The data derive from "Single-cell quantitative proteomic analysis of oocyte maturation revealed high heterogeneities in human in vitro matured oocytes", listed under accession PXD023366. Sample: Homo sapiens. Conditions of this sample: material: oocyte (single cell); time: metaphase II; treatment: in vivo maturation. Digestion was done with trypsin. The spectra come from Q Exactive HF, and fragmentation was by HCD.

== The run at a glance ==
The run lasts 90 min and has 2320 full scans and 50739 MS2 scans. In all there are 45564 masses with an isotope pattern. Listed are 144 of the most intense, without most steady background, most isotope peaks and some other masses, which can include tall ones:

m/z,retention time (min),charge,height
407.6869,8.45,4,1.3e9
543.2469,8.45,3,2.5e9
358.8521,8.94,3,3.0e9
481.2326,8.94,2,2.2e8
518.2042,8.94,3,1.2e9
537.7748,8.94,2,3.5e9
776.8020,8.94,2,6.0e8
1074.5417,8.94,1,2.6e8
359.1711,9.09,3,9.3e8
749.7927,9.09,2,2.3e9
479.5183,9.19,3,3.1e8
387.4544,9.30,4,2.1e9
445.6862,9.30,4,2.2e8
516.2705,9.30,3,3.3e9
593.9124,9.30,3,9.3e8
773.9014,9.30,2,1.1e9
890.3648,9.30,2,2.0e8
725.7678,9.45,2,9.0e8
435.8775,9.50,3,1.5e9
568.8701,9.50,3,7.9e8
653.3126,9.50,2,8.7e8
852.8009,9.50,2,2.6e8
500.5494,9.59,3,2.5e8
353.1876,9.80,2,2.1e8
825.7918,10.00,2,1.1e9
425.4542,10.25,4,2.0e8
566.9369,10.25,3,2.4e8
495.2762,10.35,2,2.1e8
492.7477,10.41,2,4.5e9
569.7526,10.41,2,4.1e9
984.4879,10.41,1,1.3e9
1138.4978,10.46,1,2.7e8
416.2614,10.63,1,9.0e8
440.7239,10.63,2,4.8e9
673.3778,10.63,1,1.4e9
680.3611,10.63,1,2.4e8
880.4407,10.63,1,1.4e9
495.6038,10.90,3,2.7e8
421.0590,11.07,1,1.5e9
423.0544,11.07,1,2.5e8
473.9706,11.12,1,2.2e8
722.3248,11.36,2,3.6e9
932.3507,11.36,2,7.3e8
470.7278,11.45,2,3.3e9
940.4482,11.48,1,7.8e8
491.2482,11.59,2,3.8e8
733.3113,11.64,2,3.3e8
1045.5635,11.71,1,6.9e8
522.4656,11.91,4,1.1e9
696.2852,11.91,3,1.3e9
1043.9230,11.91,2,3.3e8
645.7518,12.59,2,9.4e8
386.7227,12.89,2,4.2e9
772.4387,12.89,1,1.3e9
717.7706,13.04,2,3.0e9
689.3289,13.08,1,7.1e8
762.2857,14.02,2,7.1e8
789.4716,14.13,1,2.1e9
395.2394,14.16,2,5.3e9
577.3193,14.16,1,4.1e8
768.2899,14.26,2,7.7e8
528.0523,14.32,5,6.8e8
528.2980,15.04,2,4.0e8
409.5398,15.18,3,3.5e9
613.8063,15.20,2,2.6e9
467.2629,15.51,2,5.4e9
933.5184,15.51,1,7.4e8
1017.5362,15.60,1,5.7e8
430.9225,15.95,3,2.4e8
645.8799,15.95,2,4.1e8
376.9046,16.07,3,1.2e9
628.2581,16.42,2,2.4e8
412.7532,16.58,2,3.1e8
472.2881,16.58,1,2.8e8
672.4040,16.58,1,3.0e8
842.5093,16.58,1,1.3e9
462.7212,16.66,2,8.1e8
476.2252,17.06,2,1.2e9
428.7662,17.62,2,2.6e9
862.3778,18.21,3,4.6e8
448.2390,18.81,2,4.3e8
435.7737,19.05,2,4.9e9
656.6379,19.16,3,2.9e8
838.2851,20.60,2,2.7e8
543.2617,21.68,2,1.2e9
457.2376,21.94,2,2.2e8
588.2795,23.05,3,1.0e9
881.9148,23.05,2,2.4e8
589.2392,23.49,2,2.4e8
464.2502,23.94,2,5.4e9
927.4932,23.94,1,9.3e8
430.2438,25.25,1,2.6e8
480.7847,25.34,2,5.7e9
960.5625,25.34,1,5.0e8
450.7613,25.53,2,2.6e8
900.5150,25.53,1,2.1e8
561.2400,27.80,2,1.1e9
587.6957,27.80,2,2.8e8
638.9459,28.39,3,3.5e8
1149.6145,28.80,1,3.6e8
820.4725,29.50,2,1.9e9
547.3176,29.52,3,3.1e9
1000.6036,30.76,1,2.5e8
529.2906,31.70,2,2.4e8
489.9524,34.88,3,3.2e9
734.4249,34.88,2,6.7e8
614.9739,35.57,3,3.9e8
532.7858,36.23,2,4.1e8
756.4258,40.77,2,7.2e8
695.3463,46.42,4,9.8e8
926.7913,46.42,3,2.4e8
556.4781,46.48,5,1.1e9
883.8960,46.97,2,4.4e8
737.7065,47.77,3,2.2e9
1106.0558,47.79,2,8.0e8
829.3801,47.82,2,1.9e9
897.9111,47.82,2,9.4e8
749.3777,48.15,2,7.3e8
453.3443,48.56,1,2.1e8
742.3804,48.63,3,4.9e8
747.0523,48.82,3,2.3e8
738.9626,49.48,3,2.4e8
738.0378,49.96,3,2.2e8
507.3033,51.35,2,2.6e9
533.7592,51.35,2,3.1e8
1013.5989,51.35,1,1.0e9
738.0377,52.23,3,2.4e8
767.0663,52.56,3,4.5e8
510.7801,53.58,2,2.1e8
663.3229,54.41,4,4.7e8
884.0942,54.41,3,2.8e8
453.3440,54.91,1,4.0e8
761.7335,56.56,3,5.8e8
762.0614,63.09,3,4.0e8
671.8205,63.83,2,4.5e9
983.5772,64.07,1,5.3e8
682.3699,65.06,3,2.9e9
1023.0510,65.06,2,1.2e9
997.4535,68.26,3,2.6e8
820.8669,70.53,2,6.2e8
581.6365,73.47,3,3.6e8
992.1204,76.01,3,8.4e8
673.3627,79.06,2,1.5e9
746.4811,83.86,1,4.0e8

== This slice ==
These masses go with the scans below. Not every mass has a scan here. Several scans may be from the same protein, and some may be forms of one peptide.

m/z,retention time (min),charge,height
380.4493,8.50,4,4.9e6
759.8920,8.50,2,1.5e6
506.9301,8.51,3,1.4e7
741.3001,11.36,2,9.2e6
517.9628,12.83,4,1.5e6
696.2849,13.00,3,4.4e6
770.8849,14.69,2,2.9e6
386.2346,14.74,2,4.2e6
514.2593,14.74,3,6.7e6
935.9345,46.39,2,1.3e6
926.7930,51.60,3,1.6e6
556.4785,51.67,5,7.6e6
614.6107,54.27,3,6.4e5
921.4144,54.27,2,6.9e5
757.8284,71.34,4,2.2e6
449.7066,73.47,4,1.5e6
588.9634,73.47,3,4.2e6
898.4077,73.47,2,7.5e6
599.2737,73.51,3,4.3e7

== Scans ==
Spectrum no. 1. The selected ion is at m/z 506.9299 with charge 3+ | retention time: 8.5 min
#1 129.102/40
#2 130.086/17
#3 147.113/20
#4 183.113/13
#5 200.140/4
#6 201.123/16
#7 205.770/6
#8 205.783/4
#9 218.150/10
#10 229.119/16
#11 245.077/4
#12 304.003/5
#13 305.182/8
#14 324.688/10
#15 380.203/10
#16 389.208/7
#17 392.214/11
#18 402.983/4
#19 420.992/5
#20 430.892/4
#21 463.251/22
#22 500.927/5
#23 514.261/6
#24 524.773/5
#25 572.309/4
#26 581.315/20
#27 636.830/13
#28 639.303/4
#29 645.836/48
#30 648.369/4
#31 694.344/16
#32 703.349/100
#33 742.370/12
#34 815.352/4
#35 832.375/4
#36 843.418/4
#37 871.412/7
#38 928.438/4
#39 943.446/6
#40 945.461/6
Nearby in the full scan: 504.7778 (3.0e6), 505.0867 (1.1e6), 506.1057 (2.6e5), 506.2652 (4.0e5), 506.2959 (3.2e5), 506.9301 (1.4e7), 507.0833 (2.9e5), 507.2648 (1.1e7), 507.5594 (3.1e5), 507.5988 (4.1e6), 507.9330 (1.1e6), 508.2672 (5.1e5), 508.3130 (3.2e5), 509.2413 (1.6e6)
Annotated peaks:
y1	147.113
y2	218.150
y3	305.182
y4	392.214
y5	463.251
y7	648.369
y7++	324.688
y8++	389.208
y10++	524.773
y11++	581.315
y12++	645.836
y12+++	430.892
y13++	703.349
b2	229.119
b6	742.370
b7	871.412
b8	928.438
y1-H2O	129.102
y1-NH3	130.086
y2-H2O	200.140
y8-H2O++	380.203
y11-H2O++	572.309
y12-H2O++	636.830
y13-H2O++	694.344
a2	201.123
a7	843.418
precursor-H2O+++	500.927
int. DE	245.077
int. DELR	514.261
Candidates:
- LDELRDEGKASSAK, 99%

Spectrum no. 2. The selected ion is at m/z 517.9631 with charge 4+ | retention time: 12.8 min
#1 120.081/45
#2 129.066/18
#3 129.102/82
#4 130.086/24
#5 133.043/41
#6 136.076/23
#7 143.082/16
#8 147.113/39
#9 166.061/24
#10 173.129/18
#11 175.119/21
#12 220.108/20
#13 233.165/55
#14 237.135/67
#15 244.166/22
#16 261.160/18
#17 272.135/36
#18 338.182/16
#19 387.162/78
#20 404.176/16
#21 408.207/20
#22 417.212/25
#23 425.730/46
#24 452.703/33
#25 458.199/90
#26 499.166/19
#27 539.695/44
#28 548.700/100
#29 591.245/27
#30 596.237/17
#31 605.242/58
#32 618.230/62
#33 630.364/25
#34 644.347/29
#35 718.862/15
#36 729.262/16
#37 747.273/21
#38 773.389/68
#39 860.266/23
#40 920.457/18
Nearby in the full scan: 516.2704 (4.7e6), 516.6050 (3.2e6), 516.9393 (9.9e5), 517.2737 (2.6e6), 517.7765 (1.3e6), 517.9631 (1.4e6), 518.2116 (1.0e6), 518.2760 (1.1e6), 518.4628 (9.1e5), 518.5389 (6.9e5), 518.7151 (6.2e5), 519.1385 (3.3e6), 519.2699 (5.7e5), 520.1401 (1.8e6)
Annotated peaks:
y1	175.119
y2	272.135
y3	387.162
y4	458.199
y5	618.230
y6	747.273
b2	237.135
b3	338.182
b9++	548.700
b10++	605.242
y6-H2O	729.262
b9-H2O++	539.695
b10-H2O++	596.237
imm(C(cam))	133.043
Candidates:
- VHTEC[Carbamidomethyl]C[Carbamidomethyl]HGDLLEC[Carbamidomethyl]ADD[Dehydrated]R, 85%

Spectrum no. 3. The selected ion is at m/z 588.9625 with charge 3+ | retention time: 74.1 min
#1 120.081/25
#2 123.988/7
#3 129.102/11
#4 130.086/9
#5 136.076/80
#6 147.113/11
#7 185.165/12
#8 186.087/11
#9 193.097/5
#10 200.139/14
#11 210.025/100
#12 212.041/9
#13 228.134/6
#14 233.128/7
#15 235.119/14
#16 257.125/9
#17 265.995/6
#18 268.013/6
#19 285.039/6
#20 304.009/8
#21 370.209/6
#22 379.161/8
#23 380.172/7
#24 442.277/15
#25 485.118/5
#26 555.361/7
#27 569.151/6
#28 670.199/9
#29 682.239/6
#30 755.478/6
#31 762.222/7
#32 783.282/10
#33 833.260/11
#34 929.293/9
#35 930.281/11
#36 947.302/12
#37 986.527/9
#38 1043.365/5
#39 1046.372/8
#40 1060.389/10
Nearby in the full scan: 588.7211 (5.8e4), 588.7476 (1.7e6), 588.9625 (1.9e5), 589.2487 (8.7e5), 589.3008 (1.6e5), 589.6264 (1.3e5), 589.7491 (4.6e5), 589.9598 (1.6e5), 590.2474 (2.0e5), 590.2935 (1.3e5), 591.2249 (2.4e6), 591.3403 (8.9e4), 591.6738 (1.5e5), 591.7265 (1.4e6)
Annotated peaks:
y1	147.113
y8	986.527
b2	235.119
y1-H2O	129.102
y1-NH3	130.086
y2-H2O	200.139
b3-H2O	380.172
imm(F)	120.081
imm(Y)	136.076
Candidates:
- HPYFYAPELLFFAK + a sodium ion in place of a proton (+21.982 Da) (site open), 40%

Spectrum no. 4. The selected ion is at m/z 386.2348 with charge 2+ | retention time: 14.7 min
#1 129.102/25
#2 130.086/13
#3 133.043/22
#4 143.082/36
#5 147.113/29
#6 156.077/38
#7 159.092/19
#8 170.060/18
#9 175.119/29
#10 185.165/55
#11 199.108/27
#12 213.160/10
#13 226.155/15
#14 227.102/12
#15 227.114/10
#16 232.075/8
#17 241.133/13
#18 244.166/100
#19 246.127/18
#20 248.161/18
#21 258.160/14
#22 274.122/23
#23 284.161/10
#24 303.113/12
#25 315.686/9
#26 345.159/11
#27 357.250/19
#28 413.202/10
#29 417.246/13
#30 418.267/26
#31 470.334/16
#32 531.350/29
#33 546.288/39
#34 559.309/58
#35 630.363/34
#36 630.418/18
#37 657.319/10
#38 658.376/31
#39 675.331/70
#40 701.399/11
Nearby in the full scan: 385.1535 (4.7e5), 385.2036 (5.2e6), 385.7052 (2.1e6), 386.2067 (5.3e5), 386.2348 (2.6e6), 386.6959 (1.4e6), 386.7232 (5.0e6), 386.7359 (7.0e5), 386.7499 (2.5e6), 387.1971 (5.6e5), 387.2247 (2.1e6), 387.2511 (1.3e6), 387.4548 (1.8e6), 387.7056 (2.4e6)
Annotated peaks:
y1	147.113
y2	248.161
y5	559.309
y6	658.376
b2	213.160
y1-H2O	129.102
y1-NH3	130.086
a2	185.165
int. TD[Dehydrated]LT	413.202
Candidates:
- LVTD[Dehydrated]LTK, 45%
- LVT[Dehydrated]DLTK, 40%
The site of the modification is ambiguous.

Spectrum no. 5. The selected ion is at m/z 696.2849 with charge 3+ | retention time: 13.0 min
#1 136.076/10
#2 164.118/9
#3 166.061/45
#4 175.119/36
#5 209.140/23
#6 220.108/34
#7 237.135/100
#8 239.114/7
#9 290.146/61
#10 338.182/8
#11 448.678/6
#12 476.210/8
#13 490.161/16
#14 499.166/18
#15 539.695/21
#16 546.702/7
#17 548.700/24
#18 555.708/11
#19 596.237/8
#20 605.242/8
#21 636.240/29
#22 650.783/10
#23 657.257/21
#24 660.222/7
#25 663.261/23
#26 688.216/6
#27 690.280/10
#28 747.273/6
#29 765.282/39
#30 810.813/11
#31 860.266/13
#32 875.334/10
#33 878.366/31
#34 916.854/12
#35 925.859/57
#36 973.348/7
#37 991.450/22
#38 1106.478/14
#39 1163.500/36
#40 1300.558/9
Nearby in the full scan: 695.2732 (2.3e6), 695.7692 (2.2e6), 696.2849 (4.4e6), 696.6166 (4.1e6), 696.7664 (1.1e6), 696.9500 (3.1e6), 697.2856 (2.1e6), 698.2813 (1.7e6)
Against scan 2, the neutral mass is about 18.01 Da heavier. The peaks in common include that scan's b2, b3, b9++, b10++ and y1. Shifted by that mass: scan 2's y2 to 290.146, y4 to 476.210, y5 to 636.240, y6 to 765.282.
Annotated peaks:
y1	175.119
y2	290.146
y4	476.210
y5	636.240
y6	765.282
y7	878.366
y8	991.450
y9	1106.478
y10	1163.500
y11	1300.558
y11++	650.783
y13++	810.813
y14++	875.334
y15++	925.859
y16+++	663.261
b2	237.135
b3	338.182
b9++	548.700
b10++	605.242
y6-H2O	747.273
y15-H2O++	916.854
b9-H2O++	539.695
b10-H2O++	596.237
a2	209.140
precursor-H2O+++	690.280
int. HT	239.114
Candidates:
- VHTEC[Carbamidomethyl]C[Carbamidomethyl]HGDLLEC[Carbamidomethyl]ADDR, 99%

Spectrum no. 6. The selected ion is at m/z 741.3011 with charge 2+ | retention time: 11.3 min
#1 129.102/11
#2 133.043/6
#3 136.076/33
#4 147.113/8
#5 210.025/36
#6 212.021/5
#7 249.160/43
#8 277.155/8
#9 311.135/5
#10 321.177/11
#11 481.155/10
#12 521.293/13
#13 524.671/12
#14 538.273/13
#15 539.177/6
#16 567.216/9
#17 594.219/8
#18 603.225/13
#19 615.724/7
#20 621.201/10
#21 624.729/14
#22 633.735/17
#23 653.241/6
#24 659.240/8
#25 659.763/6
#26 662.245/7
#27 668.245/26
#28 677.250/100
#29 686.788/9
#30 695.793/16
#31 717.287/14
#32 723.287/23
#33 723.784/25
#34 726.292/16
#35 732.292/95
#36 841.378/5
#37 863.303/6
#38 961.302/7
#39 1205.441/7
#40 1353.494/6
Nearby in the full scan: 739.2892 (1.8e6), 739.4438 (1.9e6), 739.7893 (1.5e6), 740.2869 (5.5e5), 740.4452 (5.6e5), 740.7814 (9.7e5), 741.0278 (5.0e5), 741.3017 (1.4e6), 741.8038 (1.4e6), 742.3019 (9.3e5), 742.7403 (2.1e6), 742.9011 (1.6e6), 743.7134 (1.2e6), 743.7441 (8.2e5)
Annotated peaks:
y1	147.113
y3	321.177
y5	521.293
y10	1205.441
y10++	603.225
y11++	659.763
b2	277.155
b7	961.302
y1-H2O	129.102
y10-H2O++	594.219
a2	249.160
precursor-H2O++	732.292
imm(C(cam))	133.043
imm(Y)	136.076
Candidates:
- YIC[Carbamidomethyl]ENQDSISSK plus a calcium ion in place of two protons (+37.947 Da), site not determined, 40%

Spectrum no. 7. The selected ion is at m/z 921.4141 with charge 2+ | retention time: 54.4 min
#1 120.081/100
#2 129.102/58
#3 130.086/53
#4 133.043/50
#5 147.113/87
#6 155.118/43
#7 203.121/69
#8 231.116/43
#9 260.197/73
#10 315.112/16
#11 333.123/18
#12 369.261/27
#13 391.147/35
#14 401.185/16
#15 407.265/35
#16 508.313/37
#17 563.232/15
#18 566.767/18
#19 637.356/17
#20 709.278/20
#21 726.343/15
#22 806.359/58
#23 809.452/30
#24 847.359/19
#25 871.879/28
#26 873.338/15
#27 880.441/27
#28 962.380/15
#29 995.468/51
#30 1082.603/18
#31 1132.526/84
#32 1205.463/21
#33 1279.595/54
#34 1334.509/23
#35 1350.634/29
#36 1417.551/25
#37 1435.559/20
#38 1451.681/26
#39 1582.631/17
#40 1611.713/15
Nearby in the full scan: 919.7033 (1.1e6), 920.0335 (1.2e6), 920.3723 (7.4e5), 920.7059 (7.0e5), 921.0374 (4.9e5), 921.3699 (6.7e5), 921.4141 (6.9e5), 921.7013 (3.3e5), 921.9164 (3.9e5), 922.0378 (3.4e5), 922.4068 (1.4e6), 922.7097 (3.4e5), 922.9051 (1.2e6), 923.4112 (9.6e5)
Annotated peaks:
y1	147.113
y2	260.197
y3	407.265
y4	508.313
y5	637.356
y7	880.441
y8	995.468
y9	1132.526
y9++	566.767
y10	1279.595
y11	1350.634
y12	1451.681
y12++	726.343
y13	1611.713
y13++	806.359
y14++	871.879
b2	231.116
b3	391.147
b5	563.232
b7	847.359
b8	962.380
b10	1205.463
b11	1334.509
b12	1435.559
b13	1582.631
y1-H2O	129.102
y1-NH3	130.086
b12-H2O	1417.551
b12-H2O++	709.278
a2	203.121
int. C[Carbamidomethyl]TA-H2O	315.112
int. C[Carbamidomethyl]TA	333.123
imm(F)	120.081
imm(C(cam))	133.043
Candidates:
- VMC[Carbamidomethyl]TAFHDNEETFLK, 99%

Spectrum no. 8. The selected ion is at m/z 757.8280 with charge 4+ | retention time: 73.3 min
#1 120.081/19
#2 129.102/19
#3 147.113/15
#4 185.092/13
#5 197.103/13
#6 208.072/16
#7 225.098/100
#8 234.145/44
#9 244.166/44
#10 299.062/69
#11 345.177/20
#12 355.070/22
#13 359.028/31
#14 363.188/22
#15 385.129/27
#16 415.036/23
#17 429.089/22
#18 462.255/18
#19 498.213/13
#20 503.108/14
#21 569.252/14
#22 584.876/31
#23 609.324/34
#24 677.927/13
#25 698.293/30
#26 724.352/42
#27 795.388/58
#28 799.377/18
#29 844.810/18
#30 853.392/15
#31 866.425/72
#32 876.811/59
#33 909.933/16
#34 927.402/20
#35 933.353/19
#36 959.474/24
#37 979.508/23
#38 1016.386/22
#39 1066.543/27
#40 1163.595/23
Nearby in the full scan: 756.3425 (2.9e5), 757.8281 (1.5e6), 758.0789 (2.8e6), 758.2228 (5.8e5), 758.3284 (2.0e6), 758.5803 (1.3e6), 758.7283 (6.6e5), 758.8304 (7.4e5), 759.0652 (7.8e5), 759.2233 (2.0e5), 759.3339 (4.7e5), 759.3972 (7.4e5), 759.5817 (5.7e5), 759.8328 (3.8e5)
Annotated peaks:
y1	147.113
y2	234.145
y3	363.188
y4	462.255
y5	609.324
y6	724.352
y7	795.388
y8	866.425
y9	979.508
y10	1066.543
y11	1163.595
b2	225.098
b3	385.129
b4	498.213
b5	569.252
b6	698.293
b15++	876.811
b16++	933.353
y1-H2O	129.102
y3-H2O	345.177
y17-NH3++	909.933
b18-H2O++	1016.386
a2	197.103
int. PS	185.092
imm(F)	120.081
Candidates:
- SHC[Carbamidomethyl]IAEVENDEM[Oxidation]PADLPSLAADFVESK + a calcium ion in place of two protons (+37.947 Da) (site open), 90%

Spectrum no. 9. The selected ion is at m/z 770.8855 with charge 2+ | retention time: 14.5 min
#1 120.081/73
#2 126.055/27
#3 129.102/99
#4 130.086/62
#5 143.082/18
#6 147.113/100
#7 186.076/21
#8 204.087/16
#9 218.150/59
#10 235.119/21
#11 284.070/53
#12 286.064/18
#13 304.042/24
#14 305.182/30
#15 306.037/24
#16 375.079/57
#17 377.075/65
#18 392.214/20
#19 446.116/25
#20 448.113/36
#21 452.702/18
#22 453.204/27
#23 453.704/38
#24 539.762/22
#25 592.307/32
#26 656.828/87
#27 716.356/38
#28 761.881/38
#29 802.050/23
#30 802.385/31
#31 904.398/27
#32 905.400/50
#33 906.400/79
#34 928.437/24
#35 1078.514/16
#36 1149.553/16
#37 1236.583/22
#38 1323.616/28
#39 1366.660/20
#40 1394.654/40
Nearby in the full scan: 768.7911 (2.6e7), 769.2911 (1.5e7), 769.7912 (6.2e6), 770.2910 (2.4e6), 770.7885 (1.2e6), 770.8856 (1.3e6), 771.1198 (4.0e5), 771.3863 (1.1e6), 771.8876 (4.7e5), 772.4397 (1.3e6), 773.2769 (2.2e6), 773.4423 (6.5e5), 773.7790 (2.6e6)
Relative to scan 1, this peptide measures about 21.99 Da heavier. Shared peaks include that scan's y1, y2, y3 and y4. Shifted by that mass, divided by the ion's charge: scan 1's y11++ to 592.307, y12++ to 656.828.
Annotated peaks:
y1	147.113
y2	218.150
y3	305.182
y4	392.214
y11++	592.307
y12++	656.828
b9	1078.514
b9++	539.762
b10	1149.553
b11	1236.583
b12	1323.616
b13	1394.654
y1-H2O	129.102
y1-NH3	130.086
a13	1366.660
precursor-H2O++	761.881
Candidates:
- LDELRDEGKASSAK with a sodium ion in place of a proton (+21.982 Da) (unlocalised), 90%

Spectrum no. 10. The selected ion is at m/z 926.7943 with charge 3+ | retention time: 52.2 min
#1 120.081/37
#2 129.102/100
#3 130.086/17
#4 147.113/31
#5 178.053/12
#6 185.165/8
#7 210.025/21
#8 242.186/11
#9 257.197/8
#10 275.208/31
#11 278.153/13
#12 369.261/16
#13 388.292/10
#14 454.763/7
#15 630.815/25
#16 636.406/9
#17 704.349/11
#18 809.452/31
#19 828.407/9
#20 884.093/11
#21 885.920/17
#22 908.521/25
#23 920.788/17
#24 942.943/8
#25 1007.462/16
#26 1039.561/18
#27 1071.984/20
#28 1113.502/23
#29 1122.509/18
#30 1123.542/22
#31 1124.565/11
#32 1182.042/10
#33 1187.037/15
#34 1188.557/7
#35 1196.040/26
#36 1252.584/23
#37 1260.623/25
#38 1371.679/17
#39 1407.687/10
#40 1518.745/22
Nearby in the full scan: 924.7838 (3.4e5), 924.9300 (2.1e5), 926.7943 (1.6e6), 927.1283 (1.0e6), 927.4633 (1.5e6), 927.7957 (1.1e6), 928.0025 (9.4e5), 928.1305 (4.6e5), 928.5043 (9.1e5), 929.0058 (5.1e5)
Annotated peaks:
y1	147.113
y2	275.208
y3	388.292
y5	636.406
y10	1260.623
y10++	630.815
y11	1407.687
y11++	704.349
b3	369.261
b7	809.452
b8	908.521
b8++	454.763
b9	1039.561
b12	1371.679
b13	1518.745
b14++	828.407
b15++	885.920
b16++	942.943
b17++	1007.462
b18++	1071.984
b19++	1122.509
b20++	1196.040
b21++	1252.584
y1-H2O	129.102
y1-NH3	130.086
y2-H2O	257.197
b19-H2O++	1113.502
b20-H2O++	1187.037
a2	185.165
precursor-H2O+++	920.788
int. LK	242.186
imm(F)	120.081
Candidates:
- LVRPEVDVMC[Carbamidomethyl]TAFHDNEETFLKK, 99%

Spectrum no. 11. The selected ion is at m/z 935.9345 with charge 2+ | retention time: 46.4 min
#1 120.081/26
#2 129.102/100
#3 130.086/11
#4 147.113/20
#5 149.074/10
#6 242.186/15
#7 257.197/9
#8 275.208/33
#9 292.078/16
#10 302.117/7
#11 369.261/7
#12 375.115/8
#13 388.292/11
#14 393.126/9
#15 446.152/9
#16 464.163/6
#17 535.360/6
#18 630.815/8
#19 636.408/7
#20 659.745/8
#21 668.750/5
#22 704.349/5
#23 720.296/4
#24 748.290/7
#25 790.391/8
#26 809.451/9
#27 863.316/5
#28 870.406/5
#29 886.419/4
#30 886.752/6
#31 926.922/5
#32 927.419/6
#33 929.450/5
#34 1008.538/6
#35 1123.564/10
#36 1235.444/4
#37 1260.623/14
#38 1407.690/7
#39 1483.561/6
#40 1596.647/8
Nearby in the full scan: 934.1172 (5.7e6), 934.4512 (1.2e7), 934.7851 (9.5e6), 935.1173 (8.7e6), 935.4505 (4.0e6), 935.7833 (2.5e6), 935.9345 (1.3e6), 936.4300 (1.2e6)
Compared with scan 10, the neutral mass is about 907.51 Da lighter. Shared peaks include scan 10's y1, y2, y3, y5, y10, y10++, y11 and y11++. Shifted by that mass, divided by the ion's charge: that scan's b12 to 464.163 (b4 here), b19++ to 668.750 (b11++ here).
Annotated peaks:
y1	147.113
y2	275.208
y3	388.292
y4	535.360
y5	636.408
y8	1008.538
y9	1123.564
y10	1260.623
y10++	630.815
y11	1407.690
y11++	704.349
y13++	790.391
y14++	870.406
b2	292.078
b3	393.126
b4	464.163
b6	748.290
b7	863.316
b10	1235.444
b11++	668.750
b12	1483.561
b13	1596.647
y1-H2O	129.102
y1-NH3	130.086
y2-H2O	257.197
b3-H2O	375.115
b4-H2O	446.152
b11-H2O++	659.745
a6	720.296
precursor-H2O++	926.922
precursor-NH3++	927.419
int. LK	242.186
imm(F)	120.081
Candidates:
- MC[Carbamidomethyl]TAFHDNEETFLKK, 99%

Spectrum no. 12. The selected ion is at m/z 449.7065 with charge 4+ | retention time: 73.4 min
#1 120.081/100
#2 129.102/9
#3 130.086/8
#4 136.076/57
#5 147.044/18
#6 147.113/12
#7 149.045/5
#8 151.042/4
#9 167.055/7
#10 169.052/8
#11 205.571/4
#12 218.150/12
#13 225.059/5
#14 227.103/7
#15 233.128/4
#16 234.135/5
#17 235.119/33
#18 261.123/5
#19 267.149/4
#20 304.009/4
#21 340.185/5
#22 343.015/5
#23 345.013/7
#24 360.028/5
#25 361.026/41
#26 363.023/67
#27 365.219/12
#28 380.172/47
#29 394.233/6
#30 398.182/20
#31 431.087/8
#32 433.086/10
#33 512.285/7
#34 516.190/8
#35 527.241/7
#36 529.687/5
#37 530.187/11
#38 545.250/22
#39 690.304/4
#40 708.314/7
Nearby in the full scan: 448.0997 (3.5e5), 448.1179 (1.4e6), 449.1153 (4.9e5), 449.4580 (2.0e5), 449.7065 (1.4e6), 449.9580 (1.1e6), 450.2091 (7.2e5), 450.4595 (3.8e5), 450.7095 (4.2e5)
Annotated peaks:
y1	147.113
y2	218.150
y3	365.219
y4	512.285
b2	235.119
b3	398.182
b4	545.250
b5	708.314
b8++	529.687
y1-H2O	129.102
y1-NH3	130.086
b3-H2O	380.172
b4-H2O	527.241
b5-H2O	690.304
int. PY-CO	233.128
int. PY	261.123
imm(F)	120.081
imm(Y)	136.076
Candidates:
- HPYFYAPELLFFAK with an iron(III) ion in place of three protons (+52.911 Da); the site is not settled, 90%

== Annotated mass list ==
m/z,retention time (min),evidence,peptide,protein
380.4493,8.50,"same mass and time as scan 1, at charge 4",LDELRDEGKASSAK,ALB
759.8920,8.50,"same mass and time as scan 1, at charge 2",LDELRDEGKASSAK,ALB
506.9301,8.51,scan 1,LDELRDEGKASSAK,ALB
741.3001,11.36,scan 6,"YIC[Carbamidomethyl]ENQDSISSK and a calcium ion in place of two protons (+37.947 Da), position not fixed by the fragments (only a guess)","ALB, if the peptide is right"
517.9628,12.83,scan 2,VHTEC[Carbamidomethyl]C[Carbamidomethyl]HGDLLEC[Carbamidomethyl]ADD[Dehydrated]R,ALB
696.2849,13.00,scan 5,VHTEC[Carbamidomethyl]C[Carbamidomethyl]HGDLLEC[Carbamidomethyl]ADDR,ALB
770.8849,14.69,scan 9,"LDELRDEGKASSAK, carrying a sodium ion in place of a proton (+21.982 Da) at an undetermined site",ALB
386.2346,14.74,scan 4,LVTD[Dehydrated]LTK (site uncertain),ALB
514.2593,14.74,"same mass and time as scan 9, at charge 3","LDELRDEGKASSAK plus a sodium ion in place of a proton (+21.982 Da), site not determined",ALB
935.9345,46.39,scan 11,MC[Carbamidomethyl]TAFHDNEETFLKK,ALB
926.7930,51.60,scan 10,LVRPEVDVMC[Carbamidomethyl]TAFHDNEETFLKK,ALB
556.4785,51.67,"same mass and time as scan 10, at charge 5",LVRPEVDVMC[Carbamidomethyl]TAFHDNEETFLKK,ALB
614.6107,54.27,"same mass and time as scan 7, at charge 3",VMC[Carbamidomethyl]TAFHDNEETFLK,ALB
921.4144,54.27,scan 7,VMC[Carbamidomethyl]TAFHDNEETFLK,ALB
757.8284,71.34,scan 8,"SHC[Carbamidomethyl]IAEVENDEM[Oxidation]PADLPSLAADFVESK, carrying a calcium ion in place of two protons (+37.947 Da) at an undetermined site",ALB
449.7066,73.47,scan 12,HPYFYAPELLFFAK + an iron(III) ion in place of three protons (+52.911 Da) (site open),ALB
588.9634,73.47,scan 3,"HPYFYAPELLFFAK plus a sodium ion in place of a proton (+21.982 Da), site not determined (only a guess)","ALB, if the peptide is right"
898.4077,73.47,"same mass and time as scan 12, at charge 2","HPYFYAPELLFFAK, carrying an iron(III) ion in place of three protons (+52.911 Da) at an undetermined site",ALB
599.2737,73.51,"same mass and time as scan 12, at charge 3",HPYFYAPELLFFAK with an iron(III) ion in place of three protons (+52.911 Da); the site is not settled,ALB

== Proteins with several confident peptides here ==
- Scans 1, 2, 4, 5, 7, 8, 9, 10, 11 and 12: 8 peptides of Albumin (ALB, P02768). These scans cover residues 139-161, 170-183, 206-219, 258-281 and 311-337 of its 609 residues. Scans 3 and 6 may belong here too.